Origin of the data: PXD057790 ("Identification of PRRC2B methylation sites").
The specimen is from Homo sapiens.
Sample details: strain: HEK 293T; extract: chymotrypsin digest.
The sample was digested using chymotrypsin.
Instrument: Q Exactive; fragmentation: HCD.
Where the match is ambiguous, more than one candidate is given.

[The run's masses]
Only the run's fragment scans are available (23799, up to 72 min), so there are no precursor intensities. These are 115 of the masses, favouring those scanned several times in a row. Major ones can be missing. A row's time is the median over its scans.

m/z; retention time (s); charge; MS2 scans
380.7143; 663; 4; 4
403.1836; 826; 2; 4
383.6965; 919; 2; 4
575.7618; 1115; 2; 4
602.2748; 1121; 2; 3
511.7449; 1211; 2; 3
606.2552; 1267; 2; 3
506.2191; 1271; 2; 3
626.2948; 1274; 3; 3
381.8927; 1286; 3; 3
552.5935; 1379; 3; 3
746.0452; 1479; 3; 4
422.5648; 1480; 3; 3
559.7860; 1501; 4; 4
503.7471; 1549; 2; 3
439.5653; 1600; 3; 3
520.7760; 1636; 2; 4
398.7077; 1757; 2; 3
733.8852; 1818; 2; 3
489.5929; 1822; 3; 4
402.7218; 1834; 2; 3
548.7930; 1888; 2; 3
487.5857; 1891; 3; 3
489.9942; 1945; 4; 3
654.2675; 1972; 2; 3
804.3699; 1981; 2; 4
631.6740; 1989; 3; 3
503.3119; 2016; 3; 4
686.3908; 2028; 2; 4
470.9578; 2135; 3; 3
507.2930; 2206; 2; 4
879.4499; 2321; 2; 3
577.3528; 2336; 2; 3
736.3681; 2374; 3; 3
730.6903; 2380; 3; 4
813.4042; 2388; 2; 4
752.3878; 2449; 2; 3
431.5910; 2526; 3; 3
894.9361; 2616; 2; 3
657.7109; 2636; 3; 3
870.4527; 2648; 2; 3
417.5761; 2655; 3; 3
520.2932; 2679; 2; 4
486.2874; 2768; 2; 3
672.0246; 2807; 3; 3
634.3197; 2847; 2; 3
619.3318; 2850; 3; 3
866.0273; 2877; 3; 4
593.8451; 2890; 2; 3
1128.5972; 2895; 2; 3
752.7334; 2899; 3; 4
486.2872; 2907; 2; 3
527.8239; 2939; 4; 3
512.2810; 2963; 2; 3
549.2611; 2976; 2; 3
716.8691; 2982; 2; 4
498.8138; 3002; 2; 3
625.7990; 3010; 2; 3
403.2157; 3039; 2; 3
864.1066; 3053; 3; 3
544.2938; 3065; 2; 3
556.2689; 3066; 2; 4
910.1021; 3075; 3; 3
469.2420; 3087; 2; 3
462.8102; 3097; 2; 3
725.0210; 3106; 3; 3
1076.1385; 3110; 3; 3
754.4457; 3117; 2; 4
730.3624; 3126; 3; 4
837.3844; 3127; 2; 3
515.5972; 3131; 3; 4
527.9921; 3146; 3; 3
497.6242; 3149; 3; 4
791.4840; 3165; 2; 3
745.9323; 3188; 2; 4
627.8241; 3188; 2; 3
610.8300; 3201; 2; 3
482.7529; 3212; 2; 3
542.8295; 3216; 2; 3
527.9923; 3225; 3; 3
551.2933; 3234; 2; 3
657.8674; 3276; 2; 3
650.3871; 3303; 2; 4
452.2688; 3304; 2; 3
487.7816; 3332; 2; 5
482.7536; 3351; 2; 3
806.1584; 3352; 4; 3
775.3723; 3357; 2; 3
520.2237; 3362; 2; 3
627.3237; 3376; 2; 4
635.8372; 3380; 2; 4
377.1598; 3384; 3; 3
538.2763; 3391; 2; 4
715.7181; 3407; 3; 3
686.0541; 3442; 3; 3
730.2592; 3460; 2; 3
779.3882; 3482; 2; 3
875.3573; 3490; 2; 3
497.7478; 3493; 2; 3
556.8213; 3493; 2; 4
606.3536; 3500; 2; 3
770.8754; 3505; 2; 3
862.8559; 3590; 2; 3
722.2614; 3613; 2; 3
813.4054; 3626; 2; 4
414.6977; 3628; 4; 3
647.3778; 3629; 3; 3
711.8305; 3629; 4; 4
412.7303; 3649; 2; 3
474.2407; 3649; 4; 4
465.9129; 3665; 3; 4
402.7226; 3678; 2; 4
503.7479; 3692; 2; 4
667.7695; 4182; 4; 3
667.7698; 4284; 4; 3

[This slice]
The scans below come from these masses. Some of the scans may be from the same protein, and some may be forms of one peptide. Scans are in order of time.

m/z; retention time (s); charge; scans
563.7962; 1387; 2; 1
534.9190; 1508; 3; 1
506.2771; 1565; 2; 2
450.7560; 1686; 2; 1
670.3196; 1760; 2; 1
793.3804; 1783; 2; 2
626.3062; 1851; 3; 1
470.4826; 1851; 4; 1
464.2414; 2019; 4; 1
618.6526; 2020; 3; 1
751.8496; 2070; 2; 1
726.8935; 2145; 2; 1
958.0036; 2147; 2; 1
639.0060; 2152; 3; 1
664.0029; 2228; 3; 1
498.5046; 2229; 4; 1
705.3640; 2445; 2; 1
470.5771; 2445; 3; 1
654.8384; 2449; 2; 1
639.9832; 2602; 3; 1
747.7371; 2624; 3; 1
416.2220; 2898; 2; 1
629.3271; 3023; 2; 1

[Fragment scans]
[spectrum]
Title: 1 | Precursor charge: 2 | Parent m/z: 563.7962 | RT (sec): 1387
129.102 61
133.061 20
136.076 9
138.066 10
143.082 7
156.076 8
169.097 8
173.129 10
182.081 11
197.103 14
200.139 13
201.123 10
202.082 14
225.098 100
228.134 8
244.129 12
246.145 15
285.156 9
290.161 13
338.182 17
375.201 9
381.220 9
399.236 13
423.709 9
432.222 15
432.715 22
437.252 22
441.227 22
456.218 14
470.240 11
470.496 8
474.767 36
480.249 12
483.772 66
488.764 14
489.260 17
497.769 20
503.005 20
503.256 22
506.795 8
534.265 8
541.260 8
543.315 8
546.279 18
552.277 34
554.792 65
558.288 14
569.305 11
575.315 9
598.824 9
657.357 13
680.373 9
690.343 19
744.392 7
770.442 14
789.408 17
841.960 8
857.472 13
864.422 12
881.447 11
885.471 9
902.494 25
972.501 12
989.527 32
Fragment annotation: y1 +N at 133.061, y2 +I at 246.145, y5 +KSN at 575.315, y6 +D at 690.343, y7 +V at 789.408, y8 +L at 902.494, y9 +S at 989.527, b2 +HS at 225.098, b3 +L at 338.182, b4 +V at 437.252, b5 +D at 552.277, b6 +K at 680.373, b8 +SN at 881.447, b8^2+ at 441.227, b9^2+ +I at 497.769, y2-H2O at 228.134, y5-NH3 at 558.288, y8-NH3 at 885.471, y9-NH3 at 972.501, b5-H2O at 534.265, b7-H2O^2+ at 375.201, b8-NH3 at 864.422, b8-H2O^2+ at 432.222, b8-NH3^2+ at 432.715, b9-H2O^2+ at 488.764, b9-NH3^2+ at 489.260, a2 at 197.103, precursor-H2O^2+ at 554.792, internal-SL-CO at 173.129, internal-SL at 201.123, internal-SN at 202.082, internal-DK at 244.129
Candidate: HSLVDKSNIN (confident, 99%)

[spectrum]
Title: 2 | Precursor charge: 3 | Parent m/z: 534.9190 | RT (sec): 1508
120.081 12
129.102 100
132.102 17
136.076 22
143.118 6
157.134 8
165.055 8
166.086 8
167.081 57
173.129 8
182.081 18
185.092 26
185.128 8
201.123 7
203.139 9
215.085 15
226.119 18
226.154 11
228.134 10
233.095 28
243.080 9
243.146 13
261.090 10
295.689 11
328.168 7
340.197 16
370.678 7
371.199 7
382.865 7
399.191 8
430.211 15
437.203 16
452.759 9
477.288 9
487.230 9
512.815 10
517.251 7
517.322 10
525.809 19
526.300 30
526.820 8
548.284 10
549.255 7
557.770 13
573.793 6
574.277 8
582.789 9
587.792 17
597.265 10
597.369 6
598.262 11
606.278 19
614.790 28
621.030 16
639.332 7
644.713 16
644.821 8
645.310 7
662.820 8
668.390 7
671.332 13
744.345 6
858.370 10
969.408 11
Fragment annotation: y1 +L at 132.102, y2 +A at 203.139, y3 +H at 340.197, y4 +M(+15.99) at 487.230, y7 +NEQ at 858.370, y9^2+ +KQ at 557.770, y10^2+ +N at 614.790, y11^2+ +I at 671.332, b2 +EM at 261.090, y2-H2O at 185.128, y5-NH3 at 598.262, y8-NH3 at 969.408, y10-CH4SO^2+ at 582.789, y10-NH3^2+ at 606.278, y11-CH4SO^2+ at 639.332, y11-NH3^2+ at 662.820, b2-H2O at 243.080, b9-H2O^2+ at 549.255, a2 at 233.095
Candidate: EMINKQNEQM(+15.99)HAL isolated at M+1 (confident, 99%)

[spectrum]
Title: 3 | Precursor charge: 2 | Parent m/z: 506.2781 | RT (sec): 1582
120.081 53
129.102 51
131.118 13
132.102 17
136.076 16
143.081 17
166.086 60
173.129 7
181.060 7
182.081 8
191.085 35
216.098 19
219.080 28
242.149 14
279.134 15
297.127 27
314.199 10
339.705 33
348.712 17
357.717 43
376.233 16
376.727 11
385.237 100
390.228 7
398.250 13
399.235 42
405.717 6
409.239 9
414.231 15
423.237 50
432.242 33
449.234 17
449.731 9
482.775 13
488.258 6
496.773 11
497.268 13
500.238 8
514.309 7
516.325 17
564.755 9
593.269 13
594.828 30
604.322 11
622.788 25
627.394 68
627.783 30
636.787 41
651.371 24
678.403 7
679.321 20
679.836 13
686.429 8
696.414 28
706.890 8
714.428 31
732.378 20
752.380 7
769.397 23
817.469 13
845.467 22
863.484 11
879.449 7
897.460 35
Fragment annotation: y1 +F at 166.086, y2 +M at 297.127, y6 at 769.397, y7 +Q at 897.460, y7^2+ at 449.234, b2 +IQ at 242.149, b3 +R at 398.250, b5 +TK at 627.394, b5^2+ at 314.199, b6 +S at 714.428, b6^2+ at 357.717, b7 +M at 845.467, b7^2+ at 423.237, y6-NH3 at 752.380, y7-H2O at 879.449, b6-H2O at 696.414, b6-H2O^2+ at 348.712, b7-H2O^2+ at 414.231, a6 at 686.429, a7 at 817.469, precursor-H2O^2+ at 496.773, precursor-NH3^2+ at 497.268, internal-SM-CO at 191.085, internal-SM at 219.080, internal-QRTK at 514.309, imm(F) at 120.081
Candidate: IQRTKSMF isolated at M+1 (confident, 99%)

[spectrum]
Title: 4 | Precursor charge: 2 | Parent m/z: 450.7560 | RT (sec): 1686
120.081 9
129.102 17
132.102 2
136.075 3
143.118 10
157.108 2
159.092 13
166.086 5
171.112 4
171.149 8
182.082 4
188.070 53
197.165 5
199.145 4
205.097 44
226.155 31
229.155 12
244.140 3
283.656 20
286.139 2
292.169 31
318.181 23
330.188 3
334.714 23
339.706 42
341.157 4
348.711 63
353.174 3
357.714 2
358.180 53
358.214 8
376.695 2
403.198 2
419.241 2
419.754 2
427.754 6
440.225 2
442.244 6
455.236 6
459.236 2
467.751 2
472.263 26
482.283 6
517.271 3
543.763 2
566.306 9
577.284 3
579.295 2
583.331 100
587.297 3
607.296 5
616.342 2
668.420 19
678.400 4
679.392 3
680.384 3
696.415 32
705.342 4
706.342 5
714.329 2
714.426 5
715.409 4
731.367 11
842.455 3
Fragment annotation: y1 +W at 205.097, y2 +I at 318.181, b2 +RS at 244.140, b3 +N at 358.180, b4 +P at 455.236, b5 +K at 583.331, b5^2+ at 292.169, b6 +I at 696.415, b6^2+ at 348.711, b3-NH3 at 341.157, b5-NH3 at 566.306, b5-NH3^2+ at 283.656, b6-H2O at 678.400, b6-NH3 at 679.392, b6-H2O^2+ at 339.706, a3 at 330.188, a6 at 668.420, precursor-NH3^2+ at 442.244, internal-PK at 226.155, imm(W) at 159.092
Candidate: RSNPKIW (confident, 99%)

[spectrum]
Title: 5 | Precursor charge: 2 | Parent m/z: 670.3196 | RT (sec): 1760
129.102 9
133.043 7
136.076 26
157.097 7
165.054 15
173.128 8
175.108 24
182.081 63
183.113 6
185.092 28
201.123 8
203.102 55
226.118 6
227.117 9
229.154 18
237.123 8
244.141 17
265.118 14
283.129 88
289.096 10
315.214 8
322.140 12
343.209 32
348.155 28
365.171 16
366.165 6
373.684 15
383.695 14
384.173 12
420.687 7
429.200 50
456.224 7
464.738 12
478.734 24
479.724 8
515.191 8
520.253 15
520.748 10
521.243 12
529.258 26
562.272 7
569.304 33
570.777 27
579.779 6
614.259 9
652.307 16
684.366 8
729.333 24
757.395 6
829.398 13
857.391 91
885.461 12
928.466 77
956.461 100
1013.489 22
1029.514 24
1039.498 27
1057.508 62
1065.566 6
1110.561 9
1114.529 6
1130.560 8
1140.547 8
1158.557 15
Fragment annotation: y1 +Y at 182.081, y2 +T at 283.129, y3 +T at 384.173, b2 +SR at 244.141, b3 +V at 343.209, b5 +PE at 569.304, b6 +C(+57.02) at 729.333, b6^2+ at 365.171, b7 +Q at 857.391, b7^2+ at 429.200, b8 +V at 956.461, b8^2+ at 478.734, b9 +T at 1057.508, b9^2+ at 529.258, b10 +T at 1158.557, b10^2+ at 579.779, y2-H2O at 265.118, y3-H2O at 366.165, b2-NH3 at 227.117, b7-NH3^2+ at 420.687, b9-H2O at 1039.498, b9-H2O^2+ at 520.253, b9-NH3^2+ at 520.748, b10-H2O at 1140.547, b10-H2O^2+ at 570.777, a3 at 315.214, a7 at 829.398, a8 at 928.466, a9 at 1029.514, a10 at 1130.560, internal-VT-CO at 173.128, internal-TT-CO at 175.108, internal-VT-H2O at 183.113, internal-TT-H2O at 185.092, internal-VT at 201.123, internal-TT at 203.102, internal-C(+57.02)Q at 289.096, internal-PEC(+57.02)Q at 515.191, internal-PEC(+57.02)QV at 614.259, imm(C(cam)) at 133.043, imm(Y) at 136.076
Candidate: SRVPEC(+57.02)QVTTY (confident, 99%)

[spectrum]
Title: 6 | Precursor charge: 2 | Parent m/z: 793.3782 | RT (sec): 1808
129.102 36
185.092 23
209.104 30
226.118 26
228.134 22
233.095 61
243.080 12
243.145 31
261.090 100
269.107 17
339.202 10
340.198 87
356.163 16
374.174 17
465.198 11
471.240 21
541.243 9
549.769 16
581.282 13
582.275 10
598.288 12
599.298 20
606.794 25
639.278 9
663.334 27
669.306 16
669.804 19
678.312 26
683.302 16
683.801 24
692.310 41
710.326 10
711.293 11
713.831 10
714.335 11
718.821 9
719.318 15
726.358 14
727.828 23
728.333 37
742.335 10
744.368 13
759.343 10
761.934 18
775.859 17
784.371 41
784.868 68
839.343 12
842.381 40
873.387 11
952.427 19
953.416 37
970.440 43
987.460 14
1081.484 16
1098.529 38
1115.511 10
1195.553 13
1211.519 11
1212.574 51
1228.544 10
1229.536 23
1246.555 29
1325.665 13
Fragment annotation: y3 +HAL at 340.198, y4 +M at 471.240, y5 +Q at 599.298, y6 +E at 728.333, y7 +N at 842.381, y8 +Q at 970.440, y9 +K at 1098.529, y9^2+ at 549.769, y10 +N at 1212.574, y10^2+ at 606.794, y11 +I at 1325.665, y11^2+ at 663.334, b2 +EM at 261.090, b3 +I at 374.174, b6 +NKQ at 744.368, b8 +NE at 987.460, b9 +Q at 1115.511, b10 +M at 1246.555, b11^2+ +H at 692.310, b12^2+ +A at 727.828, y5-NH3 at 582.275, y6-H2O at 710.326, y8-H2O at 952.427, y8-NH3 at 953.416, y10-NH3 at 1195.553, b2-H2O at 243.080, b3-H2O at 356.163, b6-H2O at 726.358, b10-H2O at 1228.544, b10-NH3 at 1229.536, b11-H2O^2+ at 683.302, b11-NH3^2+ at 683.801, b12-H2O^2+ at 718.821, b12-NH3^2+ at 719.318, a2 at 233.095, precursor-H2O^2+ at 784.371, precursor-NH3^2+ at 784.868, internal-HA at 209.104, internal-IN at 228.134, internal-NK at 243.145, internal-MH at 269.107
Candidate: EMINKQNEQMHAL (confident, 99%)

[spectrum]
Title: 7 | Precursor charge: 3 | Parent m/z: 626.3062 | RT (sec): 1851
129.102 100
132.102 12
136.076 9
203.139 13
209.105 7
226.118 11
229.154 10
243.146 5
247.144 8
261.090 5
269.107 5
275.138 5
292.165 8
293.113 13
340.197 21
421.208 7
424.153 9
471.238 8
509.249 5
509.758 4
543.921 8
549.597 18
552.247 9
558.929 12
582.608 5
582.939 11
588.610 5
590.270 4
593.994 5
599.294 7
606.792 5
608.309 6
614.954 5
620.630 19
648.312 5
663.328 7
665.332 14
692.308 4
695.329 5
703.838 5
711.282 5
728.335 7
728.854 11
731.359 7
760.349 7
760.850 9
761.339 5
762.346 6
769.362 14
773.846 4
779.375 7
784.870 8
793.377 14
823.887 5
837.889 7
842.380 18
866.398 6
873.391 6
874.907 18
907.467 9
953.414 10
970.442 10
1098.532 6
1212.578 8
Against scan 6, this peptide measures about 291.15 Da heavier. The peaks in common include scan 6's y5, y6, y7, y8, y9, y10, y10^2+ and y11^2+. Moved by the same mass, divided by the ion's charge: scan 6's b2 to 552.247 (b4 here), b3 to 665.332 (b5 here), b11^2+ to 837.889 (b13^2+ here).
Fragment annotation: y1 +L at 132.102, y2 +A at 203.139, y3 +H at 340.197, y4 +M at 471.238, y5 +Q at 599.294, y6 +E at 728.335, y7 +N at 842.380, y8 +Q at 970.442, y9 +K at 1098.532, y10 +N at 1212.578, y10^2+ at 606.792, y11^2+ +I at 663.328, y12^2+ +M at 728.854, y13^2+ +E at 793.377, y14^2+ +Y at 874.907, b2 +KY at 292.165, b3 +E at 421.208, b4 +M at 552.247, b5 +I at 665.332, b6 +N at 779.375, b7 +K at 907.467, b11^2+ at 703.838, b12^2+ +M at 769.362, b13^2+ +H at 837.889, y8-NH3 at 953.414, y13-NH3^2+ at 784.870, y14-NH3^2+ at 866.398, b2-NH3 at 275.138, b5-NH3 at 648.312, b6-NH3 at 762.346, b8-NH3^2+ at 509.758, b11-NH3^2+ at 695.329, b12-H2O^2+ at 760.349, b12-NH3^2+ at 760.850, precursor-NH3^3+ at 620.630, internal-HA at 209.105, internal-NK at 243.146, internal-EM at 261.090, internal-MH at 269.107, internal-YE at 293.113, internal-YEM at 424.153, imm(Y) at 136.076
Candidate: KYEMINKQNEQMHAL (confident, 99%)

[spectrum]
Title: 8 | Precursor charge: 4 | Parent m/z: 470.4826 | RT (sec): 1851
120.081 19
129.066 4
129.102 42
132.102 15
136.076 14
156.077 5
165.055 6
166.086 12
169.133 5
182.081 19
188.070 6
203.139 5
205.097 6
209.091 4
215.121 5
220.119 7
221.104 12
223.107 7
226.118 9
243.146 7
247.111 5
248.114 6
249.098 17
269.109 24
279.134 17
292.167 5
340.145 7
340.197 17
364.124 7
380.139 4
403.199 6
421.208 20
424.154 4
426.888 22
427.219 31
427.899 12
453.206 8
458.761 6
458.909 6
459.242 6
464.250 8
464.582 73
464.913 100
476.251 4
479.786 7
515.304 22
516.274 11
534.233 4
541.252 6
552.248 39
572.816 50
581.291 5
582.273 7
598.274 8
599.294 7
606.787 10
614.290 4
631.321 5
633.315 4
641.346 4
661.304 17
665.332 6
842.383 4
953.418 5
Fragment annotation: y1 +L at 132.102, y2 +A at 203.139, y3 +H at 340.197, y5 +QM at 599.294, y7 +NE at 842.383, y10^2+ +NKQ at 606.787, b2 +KY at 292.167, b3 +E at 421.208, b4 +M at 552.248, b5 +I at 665.332, y5-NH3 at 582.273, y8-NH3 at 953.418, y9-NH3^2+ at 541.252, y10-NH3^2+ at 598.274, b3-H2O at 403.199, b4-H2O at 534.233, internal-MHA at 340.145, internal-YEM at 424.154, imm(Y) at 136.076
Candidate: KYEMINKQNEQMHAL isolated at M+2 (confident, 99%)

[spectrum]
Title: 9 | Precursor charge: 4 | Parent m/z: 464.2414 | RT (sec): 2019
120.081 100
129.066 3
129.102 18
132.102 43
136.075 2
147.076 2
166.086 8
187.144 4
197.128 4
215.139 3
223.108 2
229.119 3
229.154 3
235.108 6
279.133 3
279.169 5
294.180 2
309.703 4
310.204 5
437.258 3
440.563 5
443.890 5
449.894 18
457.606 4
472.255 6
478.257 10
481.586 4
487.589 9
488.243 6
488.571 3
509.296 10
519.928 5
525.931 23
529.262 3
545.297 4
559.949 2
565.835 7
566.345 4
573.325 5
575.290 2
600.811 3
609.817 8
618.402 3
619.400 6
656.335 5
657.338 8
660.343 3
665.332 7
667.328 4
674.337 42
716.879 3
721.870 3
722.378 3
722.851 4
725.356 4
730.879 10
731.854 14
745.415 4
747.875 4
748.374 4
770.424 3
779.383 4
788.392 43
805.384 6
Fragment annotation: y1 +L at 132.102, y2 +F at 279.169, b6 at 745.415, b7^2+ +K at 437.258, b9^2+ +SE at 545.297, b10^2+ +E at 609.817, b11^2+ +E at 674.337, b11^3+ at 449.894, b12^2+ +I at 730.879, b12^3+ at 487.589, b13^2+ +D at 788.392, b13^3+ at 525.931, b10-H2O^2+ at 600.811, b11-H2O^2+ at 665.332, b12-H2O^2+ at 721.870, b13-H2O^2+ at 779.383, internal-ID at 229.119, imm(F) at 120.081, b12-H2O^2+ isotope at 722.378
Candidate: RC(+57.02)KTAKKSEEEIDFL (confident, 99%)

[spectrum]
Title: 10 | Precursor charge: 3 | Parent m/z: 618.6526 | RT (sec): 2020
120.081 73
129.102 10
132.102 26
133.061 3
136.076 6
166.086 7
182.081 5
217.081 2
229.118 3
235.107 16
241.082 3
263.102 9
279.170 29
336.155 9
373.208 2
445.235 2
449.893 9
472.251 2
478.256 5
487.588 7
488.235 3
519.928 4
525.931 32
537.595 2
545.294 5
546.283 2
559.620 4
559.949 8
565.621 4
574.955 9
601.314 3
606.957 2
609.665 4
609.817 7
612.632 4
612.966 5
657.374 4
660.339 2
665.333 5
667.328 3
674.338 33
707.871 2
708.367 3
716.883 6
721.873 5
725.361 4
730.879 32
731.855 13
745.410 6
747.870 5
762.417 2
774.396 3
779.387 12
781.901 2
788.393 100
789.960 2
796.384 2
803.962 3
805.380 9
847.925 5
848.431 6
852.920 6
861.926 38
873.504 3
The same neutral mass as scan 9, in a different charge state and at about the same time. Recurring here: that scan's b6, b9^2+, b10^2+, b11^2+, b12^2+, b13^2+, y1 and y2.
Fragment annotation: y1 +L at 132.102, y2 +F at 279.170, b3 +RC(+57.02)K at 445.235, b4 +T at 546.283, b6 +AK at 745.410, b6^2+ at 373.208, b7 +K at 873.504, b9^2+ +SE at 545.294, b10^2+ +E at 609.817, b11^2+ +E at 674.338, b12^2+ +I at 730.879, b13^2+ +D at 788.393, b14^2+ +F at 861.926, b11-H2O^2+ at 665.333, b12-H2O^2+ at 721.873, b13-H2O^2+ at 779.387, b14-H2O^2+ at 852.920, internal-SE at 217.081, internal-ID at 229.118, internal-DF-CO at 235.107, internal-DF at 263.102, imm(F) at 120.081
Candidate: RC(+57.02)KTAKKSEEEIDFL (confident, 99%)

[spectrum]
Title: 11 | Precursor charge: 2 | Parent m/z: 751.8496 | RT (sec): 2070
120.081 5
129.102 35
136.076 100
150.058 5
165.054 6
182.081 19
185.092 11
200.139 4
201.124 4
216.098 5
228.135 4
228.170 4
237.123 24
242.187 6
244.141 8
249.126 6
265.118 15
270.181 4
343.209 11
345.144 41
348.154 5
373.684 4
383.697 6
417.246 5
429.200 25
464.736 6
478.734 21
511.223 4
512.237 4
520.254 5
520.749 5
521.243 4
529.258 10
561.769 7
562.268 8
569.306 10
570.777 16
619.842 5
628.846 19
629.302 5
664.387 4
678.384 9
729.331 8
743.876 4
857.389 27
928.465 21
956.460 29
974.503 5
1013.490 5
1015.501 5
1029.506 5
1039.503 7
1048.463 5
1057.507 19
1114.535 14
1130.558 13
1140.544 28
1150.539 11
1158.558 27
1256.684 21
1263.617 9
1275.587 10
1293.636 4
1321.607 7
Against scan 5, this peptide measures about 163.06 Da heavier. The peaks in common include that scan's b7, b7^2+, b8, b8^2+, b9, b9^2+, b10 and y1.
Fragment annotation: y1 +Y at 182.081, y2 +Y at 345.144, b2 +SR at 244.141, b3 +V at 343.209, b5 +PE at 569.306, b6 +C(+57.02) at 729.331, b7 +Q at 857.389, b7^2+ at 429.200, b8 +V at 956.460, b8^2+ at 478.734, b9 +T at 1057.507, b9^2+ at 529.258, b10 +T at 1158.558, b9-H2O at 1039.503, b9-H2O^2+ at 520.254, b9-NH3^2+ at 520.749, b10-H2O at 1140.544, b10-H2O^2+ at 570.777, a8 at 928.465, a10 at 1130.558, internal-QV-CO at 200.139, internal-VT at 201.124, internal-QV at 228.135, internal-TY-CO at 237.123, internal-TY at 265.118, imm(Y) at 136.076
Candidate: SRVPEC(+57.02)QVTTYY (confident, 99%)

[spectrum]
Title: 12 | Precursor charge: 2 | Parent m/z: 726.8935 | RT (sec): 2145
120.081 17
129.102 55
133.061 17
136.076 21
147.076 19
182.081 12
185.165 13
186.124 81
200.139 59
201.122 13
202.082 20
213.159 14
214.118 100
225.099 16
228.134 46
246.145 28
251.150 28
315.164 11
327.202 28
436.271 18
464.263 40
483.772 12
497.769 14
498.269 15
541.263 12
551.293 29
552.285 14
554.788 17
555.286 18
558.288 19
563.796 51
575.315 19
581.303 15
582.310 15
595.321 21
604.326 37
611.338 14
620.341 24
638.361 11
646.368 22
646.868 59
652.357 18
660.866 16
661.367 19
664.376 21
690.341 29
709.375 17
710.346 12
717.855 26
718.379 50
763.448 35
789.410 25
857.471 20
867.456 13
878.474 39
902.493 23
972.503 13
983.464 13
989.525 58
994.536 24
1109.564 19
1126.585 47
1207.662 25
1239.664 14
Compared with scan 1, the neutral mass is about 326.19 Da heavier. Recurring here: scan 1's y1, y2, y5, y6, y7, y8 and y9. Moved by the same mass, divided by the ion's charge: that scan's b2 to 551.293 (b5 here), b3 to 664.376 (b6 here), b4 to 763.448 (b7 here), b5 to 878.474 (b8 here), b8^2+ to 604.326 (b11^2+ here).
Fragment annotation: y1 +N at 133.061, y2 +I at 246.145, y5 +KSN at 575.315, y6 +D at 690.341, y7 +V at 789.410, y8 +L at 902.493, y9 +S at 989.525, y10 +H at 1126.585, y10^2+ at 563.796, y11 +L at 1239.664, y11^2+ at 620.341, b2 +NV at 214.118, b3 +L at 327.202, b4 +H at 464.263, b5 +S at 551.293, b6 +L at 664.376, b7 +V at 763.448, b8 +D at 878.474, b11^2+ +KSN at 604.326, b12^2+ +I at 660.866, y2-H2O at 228.134, y5-NH3 at 558.288, y9-NH3 at 972.503, y10-NH3 at 1109.564, y10-H2O^2+ at 554.788, y10-NH3^2+ at 555.286, y11-H2O^2+ at 611.338, b6-H2O at 646.368, b11-H2O^2+ at 595.321, b12-NH3^2+ at 652.357, a2 at 186.124, precursor-NH3^2+ at 718.379, internal-VL-CO at 185.165, internal-SL at 201.122, internal-SN at 202.082, internal-VL at 213.159, internal-HS at 225.099, internal-LH at 251.150, internal-SNI at 315.164, b12^2+ isotope at 661.367
Candidate: NVLHSLVDKSNIN (confident, 99%)

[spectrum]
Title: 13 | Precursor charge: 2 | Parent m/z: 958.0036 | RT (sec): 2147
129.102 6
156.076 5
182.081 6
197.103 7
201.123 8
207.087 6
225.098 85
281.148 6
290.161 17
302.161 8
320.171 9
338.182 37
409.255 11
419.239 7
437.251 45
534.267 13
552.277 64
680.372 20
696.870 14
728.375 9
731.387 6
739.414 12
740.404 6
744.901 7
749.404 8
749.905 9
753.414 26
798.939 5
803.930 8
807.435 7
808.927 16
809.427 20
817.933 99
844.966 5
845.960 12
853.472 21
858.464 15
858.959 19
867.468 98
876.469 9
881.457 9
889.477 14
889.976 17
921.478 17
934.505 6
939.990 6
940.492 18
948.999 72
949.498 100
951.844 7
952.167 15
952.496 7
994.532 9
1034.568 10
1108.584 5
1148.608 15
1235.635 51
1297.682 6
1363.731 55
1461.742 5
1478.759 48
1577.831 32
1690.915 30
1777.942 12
Compared with scan 1, this peptide measures about 788.41 Da heavier. Shared peaks include scan 1's b2, b3, b4, b5 and b6. Moved by the same mass: scan 1's y1 to 921.478 (y7 here), y2 to 1034.568 (y8 here), y5 to 1363.731 (y11 here), y6 to 1478.759 (y12 here), y7 to 1577.831 (y13 here).
Fragment annotation: y1 +Y at 182.081, y2 +V at 281.148, y6 at 807.435, y7 +N at 921.478, y8 +I at 1034.568, y9 +N at 1148.608, y10 +S at 1235.635, y11 +K at 1363.731, y12 +D at 1478.759, y13 +V at 1577.831, y14 +L at 1690.915, y14^2+ at 845.960, y15 +S at 1777.942, y15^2+ at 889.477, b2 +HS at 225.098, b3 +L at 338.182, b4 +V at 437.251, b5 +D at 552.277, b6 +K at 680.372, b9 +SNI at 994.532, b12^2+ +NRQ at 696.870, b13^2+ +L at 753.414, b14^2+ +E at 817.933, b15^2+ +V at 867.468, y12-NH3 at 1461.742, b2-H2O at 207.087, b3-H2O at 320.171, b4-H2O at 419.239, b5-H2O at 534.267, b13-NH3^2+ at 744.901, b14-H2O^2+ at 808.927, b14-NH3^2+ at 809.427, b15-H2O^2+ at 858.464, b15-NH3^2+ at 858.959, a2 at 197.103, a4 at 409.255, precursor-H2O^2+ at 948.999, precursor-NH3^2+ at 949.498, internal-SL at 201.123, y15^2+ isotope at 889.976
Candidate: HSLVDKSNINRQLEVY (confident, 99%)

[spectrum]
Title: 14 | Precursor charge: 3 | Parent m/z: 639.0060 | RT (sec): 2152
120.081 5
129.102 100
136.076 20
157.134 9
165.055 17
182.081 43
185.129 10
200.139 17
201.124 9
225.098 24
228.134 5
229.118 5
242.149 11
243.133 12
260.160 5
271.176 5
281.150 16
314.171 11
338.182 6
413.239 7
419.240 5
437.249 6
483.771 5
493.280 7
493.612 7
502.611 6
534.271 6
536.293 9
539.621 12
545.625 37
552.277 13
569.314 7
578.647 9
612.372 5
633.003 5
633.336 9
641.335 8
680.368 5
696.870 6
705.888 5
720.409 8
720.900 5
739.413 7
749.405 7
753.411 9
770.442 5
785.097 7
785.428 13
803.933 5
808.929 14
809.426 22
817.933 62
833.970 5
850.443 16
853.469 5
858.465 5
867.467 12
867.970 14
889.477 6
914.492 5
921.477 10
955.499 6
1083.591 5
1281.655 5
The same neutral mass as scan 13, in a different charge state and at about the same time. Shared peaks include that scan's b12^2+, b13^2+, b14^2+, b15^2+, y1, y2, y7 and y15^2+.
Fragment annotation: y1 +Y at 182.081, y2 +V at 281.150, y7 at 921.477, y15^2+ at 889.477, b2 +HS at 225.098, b3 +L at 338.182, b4 +V at 437.249, b5 +D at 552.277, b6 +K at 680.368, b12^2+ at 696.870, b13^2+ +L at 753.411, b14^2+ +E at 817.933, b15^2+ +V at 867.467, b4-H2O at 419.240, b5-H2O at 534.271, b14-H2O^2+ at 808.929, b14-NH3^2+ at 809.426, b15-H2O^2+ at 858.465, precursor-H2O^3+ at 633.003, precursor-NH3^3+ at 633.336, internal-NI-CO at 200.139, internal-SL at 201.124, internal-NI at 228.134, internal-EV at 229.118, internal-QL at 242.149, internal-LE at 243.133, imm(Y) at 136.076, b15^2+ isotope at 867.970
Candidate: HSLVDKSNINRQLEVY (confident, 99%)

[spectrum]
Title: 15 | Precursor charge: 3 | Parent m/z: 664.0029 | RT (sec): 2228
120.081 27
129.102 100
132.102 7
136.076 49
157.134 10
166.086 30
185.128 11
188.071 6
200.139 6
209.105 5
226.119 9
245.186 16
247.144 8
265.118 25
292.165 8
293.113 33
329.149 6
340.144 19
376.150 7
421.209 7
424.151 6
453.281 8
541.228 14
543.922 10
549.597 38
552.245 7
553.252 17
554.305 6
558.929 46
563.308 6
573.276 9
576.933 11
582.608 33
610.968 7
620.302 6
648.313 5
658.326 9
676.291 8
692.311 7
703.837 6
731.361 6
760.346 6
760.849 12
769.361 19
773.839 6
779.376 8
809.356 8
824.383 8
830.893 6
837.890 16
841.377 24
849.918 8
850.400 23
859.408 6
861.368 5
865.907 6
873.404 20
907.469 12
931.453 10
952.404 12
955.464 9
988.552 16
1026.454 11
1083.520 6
Relative to scan 7, the neutral mass is about 113.09 Da heavier. Shared peaks include scan 7's b3, b4, b6, b7, b11^2+, b12^2+, b13^2+ and y1. Moved by the same mass, divided by the ion's charge: scan 7's y3 to 453.281 (y4 here), y7 to 955.464 (y8 here), y8 to 1083.520 (y9 here), y13^2+ to 849.918 (y14^2+ here), y14^2+ to 931.453 (y15^2+ here).
Fragment annotation: y1 +L at 132.102, y2 +L at 245.186, y4 +HA at 453.281, y8 at 955.464, y9 +Q at 1083.520, y14^2+ at 849.918, y15^2+ +Y at 931.453, b2 +KY at 292.165, b3 +E at 421.209, b4 +M at 552.245, b6 +IN at 779.376, b7 +K at 907.469, b11^2+ at 703.837, b12^2+ +M at 769.361, b13^2+ +H at 837.890, b14^2+ +A at 873.404, b12-H2O^2+ at 760.346, b12-NH3^2+ at 760.849, precursor-NH3^3+ at 658.326, internal-MHA at 340.144, internal-YEM at 424.151, imm(Y) at 136.076
Candidate: KYEMINKQNEQMHALL (confident, 99%)

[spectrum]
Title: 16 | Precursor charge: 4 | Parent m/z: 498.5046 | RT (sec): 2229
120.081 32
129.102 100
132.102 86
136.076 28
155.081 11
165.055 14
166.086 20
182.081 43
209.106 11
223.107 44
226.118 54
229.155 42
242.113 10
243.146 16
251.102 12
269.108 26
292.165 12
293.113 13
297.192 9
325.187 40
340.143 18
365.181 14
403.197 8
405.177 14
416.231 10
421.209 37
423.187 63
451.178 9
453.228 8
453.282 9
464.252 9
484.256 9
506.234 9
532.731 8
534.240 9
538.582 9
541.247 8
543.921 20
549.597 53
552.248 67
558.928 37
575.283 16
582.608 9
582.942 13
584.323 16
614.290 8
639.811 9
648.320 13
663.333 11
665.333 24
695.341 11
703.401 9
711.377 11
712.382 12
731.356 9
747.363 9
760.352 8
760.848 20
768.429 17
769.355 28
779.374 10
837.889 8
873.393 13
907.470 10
Fragment annotation: y1 +L at 132.102, y4 +HAL at 453.282, y5 +M at 584.323, y6 +Q at 712.382, y11^2+ at 663.333, b2 +KY at 292.165, b3 +E at 421.209, b4 +M at 552.248, b5 +I at 665.333, b6 +N at 779.374, b7 +K at 907.470, b10^2+ +QNE at 639.811, b12^2+ +QM at 769.355, b13^2+ +H at 837.889, b13^3+ at 558.928, b14^3+ +A at 582.608, b3-H2O at 403.197, b4-H2O at 534.240, b12-H2O^2+ at 760.352, b12-NH3^2+ at 760.848, internal-MHA at 340.143, internal-MHAL at 453.228, imm(Y) at 136.076, b14^3+ isotope at 582.942
Candidate: KYEMINKQNEQMHALL isolated at M+1 (confident, 99%)

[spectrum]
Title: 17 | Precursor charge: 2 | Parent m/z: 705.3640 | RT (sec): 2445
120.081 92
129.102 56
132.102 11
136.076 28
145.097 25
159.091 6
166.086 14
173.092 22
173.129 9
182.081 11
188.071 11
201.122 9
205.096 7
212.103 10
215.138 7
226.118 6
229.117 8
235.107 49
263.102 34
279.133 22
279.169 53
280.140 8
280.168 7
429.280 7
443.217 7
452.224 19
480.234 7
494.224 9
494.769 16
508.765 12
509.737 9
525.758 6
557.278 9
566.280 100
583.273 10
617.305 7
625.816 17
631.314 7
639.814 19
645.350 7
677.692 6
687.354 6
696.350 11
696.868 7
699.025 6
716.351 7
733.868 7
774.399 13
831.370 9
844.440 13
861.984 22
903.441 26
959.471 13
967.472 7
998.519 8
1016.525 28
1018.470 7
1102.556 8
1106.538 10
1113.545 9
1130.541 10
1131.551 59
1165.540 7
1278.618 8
Compared with scan 10, this peptide measures about 444.22 Da lighter. The peaks in common include that scan's y1 and y2. Moved by the same mass, divided by the ion's charge: scan 10's b7 to 429.280 (b4 here), b11^2+ to 452.224 (b8^2+ here), b12^2+ to 508.765 (b9^2+ here), b13^2+ to 566.280 (b10^2+ here), b14^2+ to 639.814 (b11^2+ here).
Fragment annotation: y1 +L at 132.102, y2 +F at 279.169, b2 +TA at 173.092, b4 +KK at 429.280, b6 +SE at 645.350, b7 +E at 774.399, b8 +E at 903.441, b8^2+ at 452.224, b9 +I at 1016.525, b9^2+ at 508.765, b10 +D at 1131.551, b10^2+ at 566.280, b11 +F at 1278.618, b11^2+ at 639.814, b8-H2O^2+ at 443.217, b9-H2O at 998.519, b10-H2O at 1113.545, b10-H2O^2+ at 557.278, a2 at 145.097, precursor-H2O^2+ at 696.350, internal-ID-CO at 201.122, internal-ID at 229.117, internal-DF-CO at 235.107, internal-DF at 263.102, imm(F) at 120.081
Candidate: TAKKSEEEIDFL (confident, 99%)

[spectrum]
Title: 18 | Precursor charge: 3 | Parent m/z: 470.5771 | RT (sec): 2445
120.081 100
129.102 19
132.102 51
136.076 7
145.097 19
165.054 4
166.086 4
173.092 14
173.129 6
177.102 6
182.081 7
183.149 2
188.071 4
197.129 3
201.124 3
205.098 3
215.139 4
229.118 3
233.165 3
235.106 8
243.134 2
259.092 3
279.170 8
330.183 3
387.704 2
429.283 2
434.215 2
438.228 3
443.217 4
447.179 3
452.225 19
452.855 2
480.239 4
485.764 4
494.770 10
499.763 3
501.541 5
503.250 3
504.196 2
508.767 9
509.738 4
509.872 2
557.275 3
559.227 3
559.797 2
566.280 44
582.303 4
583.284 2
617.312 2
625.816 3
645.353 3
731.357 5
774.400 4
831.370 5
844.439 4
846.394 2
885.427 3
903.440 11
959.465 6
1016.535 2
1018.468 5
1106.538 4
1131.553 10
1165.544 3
Same neutral mass as scan 17, at another charge and at about the same time. Recurring here: that scan's b8, b8^2+, b9, b9^2+, b10, b10^2+, y1 and y2.
Fragment annotation: y1 +L at 132.102, y2 +F at 279.170, b2 +TA at 173.092, b4 +KK at 429.283, b6 +SE at 645.353, b7 +E at 774.400, b7^2+ at 387.704, b8 +E at 903.440, b8^2+ at 452.225, b9 +I at 1016.535, b9^2+ at 508.767, b10 +D at 1131.553, b10^2+ at 566.280, b8-H2O at 885.427, b8-H2O^2+ at 443.217, b9-H2O^2+ at 499.763, b10-H2O^2+ at 557.275, a2 at 145.097, internal-ID-CO at 201.124, internal-EI-CO at 215.139, internal-ID at 229.118, internal-EI at 243.134, internal-EE at 259.092, imm(F) at 120.081
Candidate: TAKKSEEEIDFL (confident, 99%)

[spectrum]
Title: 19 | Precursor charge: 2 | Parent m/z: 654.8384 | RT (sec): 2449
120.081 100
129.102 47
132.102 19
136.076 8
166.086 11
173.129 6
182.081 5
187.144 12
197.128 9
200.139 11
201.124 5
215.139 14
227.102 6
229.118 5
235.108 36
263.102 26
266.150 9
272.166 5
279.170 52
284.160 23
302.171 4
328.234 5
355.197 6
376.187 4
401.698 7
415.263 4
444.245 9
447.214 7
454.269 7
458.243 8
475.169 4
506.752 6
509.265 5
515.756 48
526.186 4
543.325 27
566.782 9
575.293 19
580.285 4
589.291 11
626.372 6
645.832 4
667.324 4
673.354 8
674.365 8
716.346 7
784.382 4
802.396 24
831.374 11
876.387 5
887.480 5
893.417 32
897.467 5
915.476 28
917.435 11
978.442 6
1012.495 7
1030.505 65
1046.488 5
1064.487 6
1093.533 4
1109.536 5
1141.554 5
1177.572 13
Against scan 18, this peptide measures about 101.05 Da lighter. The peaks in common include scan 18's y1 and y2. Moved by the same mass, divided by the ion's charge: that scan's b4 to 328.234 (b3 here), b7 to 673.354 (b6 here), b8 to 802.396 (b7 here), b8^2+ to 401.698 (b7^2+ here), b9 to 915.476 (b8 here).
Fragment annotation: y1 +L at 132.102, y2 +F at 279.170, y9 at 1109.536, b2 +AK at 200.139, b3 +K at 328.234, b4 +S at 415.263, b6 +EE at 673.354, b7 +E at 802.396, b7^2+ at 401.698, b8 +I at 915.476, b8^2+ at 458.243, b9 +D at 1030.505, b9^2+ at 515.756, b10 +F at 1177.572, b10^2+ at 589.291, y3-H2O at 376.187, b7-H2O at 784.382, b8-H2O at 897.467, b9-H2O at 1012.495, b9-H2O^2+ at 506.752, b10-H2O^2+ at 580.285, a8 at 887.480, precursor-H2O^2+ at 645.832, internal-ID-CO at 201.124, internal-ID at 229.118, internal-DF-CO at 235.108, internal-DF at 263.102, internal-SEEE at 475.169, imm(F) at 120.081
Candidate: AKKSEEEIDFL (confident, 99%)

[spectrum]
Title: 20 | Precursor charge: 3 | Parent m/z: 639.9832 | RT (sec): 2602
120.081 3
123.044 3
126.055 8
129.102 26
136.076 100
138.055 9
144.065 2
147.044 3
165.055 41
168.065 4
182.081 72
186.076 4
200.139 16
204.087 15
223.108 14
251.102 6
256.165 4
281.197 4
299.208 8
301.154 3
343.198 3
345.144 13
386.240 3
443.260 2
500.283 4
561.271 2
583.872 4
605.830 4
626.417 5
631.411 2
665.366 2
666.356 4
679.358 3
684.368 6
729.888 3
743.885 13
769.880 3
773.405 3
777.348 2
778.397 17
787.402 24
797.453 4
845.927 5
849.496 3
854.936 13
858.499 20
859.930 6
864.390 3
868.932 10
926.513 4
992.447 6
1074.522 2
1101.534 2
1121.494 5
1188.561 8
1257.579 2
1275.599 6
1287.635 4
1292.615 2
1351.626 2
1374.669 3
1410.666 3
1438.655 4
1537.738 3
Fragment annotation: y1 +Y at 182.081, y2 +Y at 345.144, y6 at 864.390, y7 +Q at 992.447, y8 +E at 1121.494, b2 +AK at 200.139, b3 +V at 299.208, b4 +S at 386.240, b5 +G at 443.260, b6 +G at 500.283, b8 +PS at 684.368, b9 +L at 797.453, b12^2+ +EQR at 605.830, b13^2+ +F at 679.358, b14^2+ +E at 743.885, b15^2+ +S at 787.402, b16^2+ +Y at 868.932, b3-H2O at 281.197, b8-H2O at 666.356, b15-H2O^2+ at 778.397, b16-H2O^2+ at 859.930, internal-SY-CO at 223.108, internal-SY at 251.102, imm(F) at 120.081, imm(Y) at 136.076
Candidate: AKVSGGPSLEQRFESYY (confident, 99%)

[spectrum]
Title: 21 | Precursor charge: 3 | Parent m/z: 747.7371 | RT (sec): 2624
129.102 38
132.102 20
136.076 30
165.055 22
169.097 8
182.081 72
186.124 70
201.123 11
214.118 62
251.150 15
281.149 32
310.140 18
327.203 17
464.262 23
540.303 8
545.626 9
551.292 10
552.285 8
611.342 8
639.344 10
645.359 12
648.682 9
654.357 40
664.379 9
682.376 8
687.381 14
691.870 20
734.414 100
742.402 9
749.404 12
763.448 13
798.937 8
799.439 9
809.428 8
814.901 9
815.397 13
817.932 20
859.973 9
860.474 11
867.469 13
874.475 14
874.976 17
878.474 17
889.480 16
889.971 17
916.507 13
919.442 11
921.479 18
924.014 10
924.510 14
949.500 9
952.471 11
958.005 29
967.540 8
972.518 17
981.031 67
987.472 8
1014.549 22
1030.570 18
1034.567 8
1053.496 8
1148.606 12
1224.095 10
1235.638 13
Compared with scan 14, the neutral mass is about 326.19 Da heavier. Recurring here: scan 14's y1, y2, y7 and y15^2+. Shifted by that mass, divided by the ion's charge: scan 14's b2 to 551.292 (b5 here), b3 to 664.379 (b6 here), b4 to 763.448 (b7 here), b5 to 878.474 (b8 here), b12^2+ to 859.973 (b15^2+ here).
Fragment annotation: y1 +Y at 182.081, y2 +V at 281.149, y7 at 921.479, y8 +I at 1034.567, y9 +N at 1148.606, y10 +S at 1235.638, y11^2+ +K at 682.376, y15^2+ at 889.480, y16^2+ +H at 958.005, y17^2+ +L at 1014.549, b2 +NV at 214.118, b3 +L at 327.203, b4 +H at 464.262, b5 +S at 551.292, b6 +L at 664.379, b7 +V at 763.448, b8 +D at 878.474, b15^2+ at 859.973, b16^2+ +L at 916.507, b17^2+ +E at 981.031, b18^2+ +V at 1030.570, y16-NH3^2+ at 949.500, b17-NH3^2+ at 972.518, a2 at 186.124, internal-SL at 201.123, internal-LH at 251.150, imm(Y) at 136.076, b15^2+ isotope at 860.474
Candidate: NVLHSLVDKSNINRQLEVY (confident, 99%)

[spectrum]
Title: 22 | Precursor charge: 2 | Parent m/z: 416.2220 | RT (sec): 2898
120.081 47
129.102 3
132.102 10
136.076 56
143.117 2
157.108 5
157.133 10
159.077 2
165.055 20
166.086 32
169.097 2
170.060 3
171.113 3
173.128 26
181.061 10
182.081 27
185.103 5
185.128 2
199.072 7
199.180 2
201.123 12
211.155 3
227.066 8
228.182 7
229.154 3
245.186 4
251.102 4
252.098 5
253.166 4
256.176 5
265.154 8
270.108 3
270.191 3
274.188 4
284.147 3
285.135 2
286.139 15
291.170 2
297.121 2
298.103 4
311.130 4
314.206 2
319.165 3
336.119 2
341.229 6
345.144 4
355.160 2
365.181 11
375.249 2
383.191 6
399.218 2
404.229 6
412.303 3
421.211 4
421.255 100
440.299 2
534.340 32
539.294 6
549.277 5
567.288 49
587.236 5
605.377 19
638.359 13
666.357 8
Fragment annotation: y1 +F at 166.086, y2 +V at 265.154, y3 +R at 421.255, y4 +I at 534.340, y5 +A at 605.377, b2 +(-17.03)-QD at 227.066, b3 +A at 298.103, b5 +IR at 567.288, b5^2+ at 284.147, b6 +V at 666.357, y3-NH3 at 404.229, b5-H2O at 549.277, a2 at 199.072, a3 at 270.108, a5 at 539.294, a6 at 638.359, internal-AI-CO at 157.133, internal-AI at 185.128, internal-RV-CO at 228.182, internal-RV at 256.176, internal-IR at 270.191, internal-AIR at 341.229, internal-AIRV at 440.299, imm(F) at 120.081
Candidate: (-17.03)-QDAIRVF (confident, 99%)

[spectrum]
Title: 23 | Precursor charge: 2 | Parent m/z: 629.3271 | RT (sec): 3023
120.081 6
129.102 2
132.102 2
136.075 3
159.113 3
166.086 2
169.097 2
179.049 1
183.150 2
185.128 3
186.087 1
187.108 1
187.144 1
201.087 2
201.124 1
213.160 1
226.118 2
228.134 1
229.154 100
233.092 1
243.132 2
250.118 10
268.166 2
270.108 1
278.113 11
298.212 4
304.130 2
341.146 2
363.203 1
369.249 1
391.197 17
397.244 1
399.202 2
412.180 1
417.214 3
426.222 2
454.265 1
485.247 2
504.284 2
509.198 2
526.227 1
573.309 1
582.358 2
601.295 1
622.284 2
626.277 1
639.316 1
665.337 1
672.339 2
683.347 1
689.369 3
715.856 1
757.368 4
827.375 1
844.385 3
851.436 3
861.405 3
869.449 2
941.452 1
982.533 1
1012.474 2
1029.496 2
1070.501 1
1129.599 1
Fragment annotation: y1 +L at 132.102, y2 +P at 229.154, y4 +PA at 397.244, y5 +G at 454.265, b2 +NY at 278.113, b3 +I at 391.197, b4 +L at 504.284, b8 at 861.405, b10 +PA at 1029.496, b5-NH3 at 601.295, b6-NH3 at 672.339, b8-NH3 at 844.385, b10-NH3 at 1012.474, a2 at 250.118, a3 at 363.203, internal-PA at 169.097, internal-NA at 186.087, internal-GPA at 226.118, internal-LN at 228.134, internal-DGP at 270.108, internal-ADGP at 341.146, imm(Y) at 136.075
Candidate: NYILNADGPAPL (confident, 99%)

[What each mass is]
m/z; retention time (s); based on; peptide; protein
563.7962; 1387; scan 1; HSLVDKSNIN; EIF3L
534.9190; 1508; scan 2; EMINKQNEQM(+15.99)HAL isolated at M+1; EIF3L
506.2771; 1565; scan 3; IQRTKSMF isolated at M+1; EIF3L
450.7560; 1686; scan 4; RSNPKIW; EIF3L
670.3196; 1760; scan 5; SRVPEC(+57.02)QVTTY; EIF3L
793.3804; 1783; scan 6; EMINKQNEQMHAL; EIF3L
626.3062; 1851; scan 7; KYEMINKQNEQMHAL; EIF3L
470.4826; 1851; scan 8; KYEMINKQNEQMHAL isolated at M+2; EIF3L
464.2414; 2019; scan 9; RC(+57.02)KTAKKSEEEIDFL; EIF3L
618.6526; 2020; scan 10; RC(+57.02)KTAKKSEEEIDFL; EIF3L
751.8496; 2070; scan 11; SRVPEC(+57.02)QVTTYY; EIF3L
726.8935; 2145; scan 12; NVLHSLVDKSNIN; EIF3L
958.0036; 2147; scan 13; HSLVDKSNINRQLEVY; EIF3L
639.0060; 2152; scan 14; HSLVDKSNINRQLEVY; EIF3L
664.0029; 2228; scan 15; KYEMINKQNEQMHALL; EIF3L
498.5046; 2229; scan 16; KYEMINKQNEQMHALL isolated at M+1; EIF3L
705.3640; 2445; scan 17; TAKKSEEEIDFL; EIF3L
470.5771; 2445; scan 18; TAKKSEEEIDFL; EIF3L
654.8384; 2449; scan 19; AKKSEEEIDFL; EIF3L
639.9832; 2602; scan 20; AKVSGGPSLEQRFESYY; EIF3L
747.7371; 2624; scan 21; NVLHSLVDKSNINRQLEVY; EIF3L
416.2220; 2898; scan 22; (-17.03)-QDAIRVF; EIF3L
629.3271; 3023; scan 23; NYILNADGPAPL; EIF3L

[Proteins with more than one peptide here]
- Scans 1, 2, 3, 4, 5, 6, 7, 8, 9, 10, 11, 12, 13, 14, 15, 16, 17, 18, 19, 20, 21, 22 and 23: 17 peptides of Eukaryotic translation initiation factor 3 subunit L (EIF3L, Q9Y262). These scans cover residues 142-158, 165-176, 201-222, 229-247, 306-317, 330-336, 343-350 and 356-371 of its 564 residues.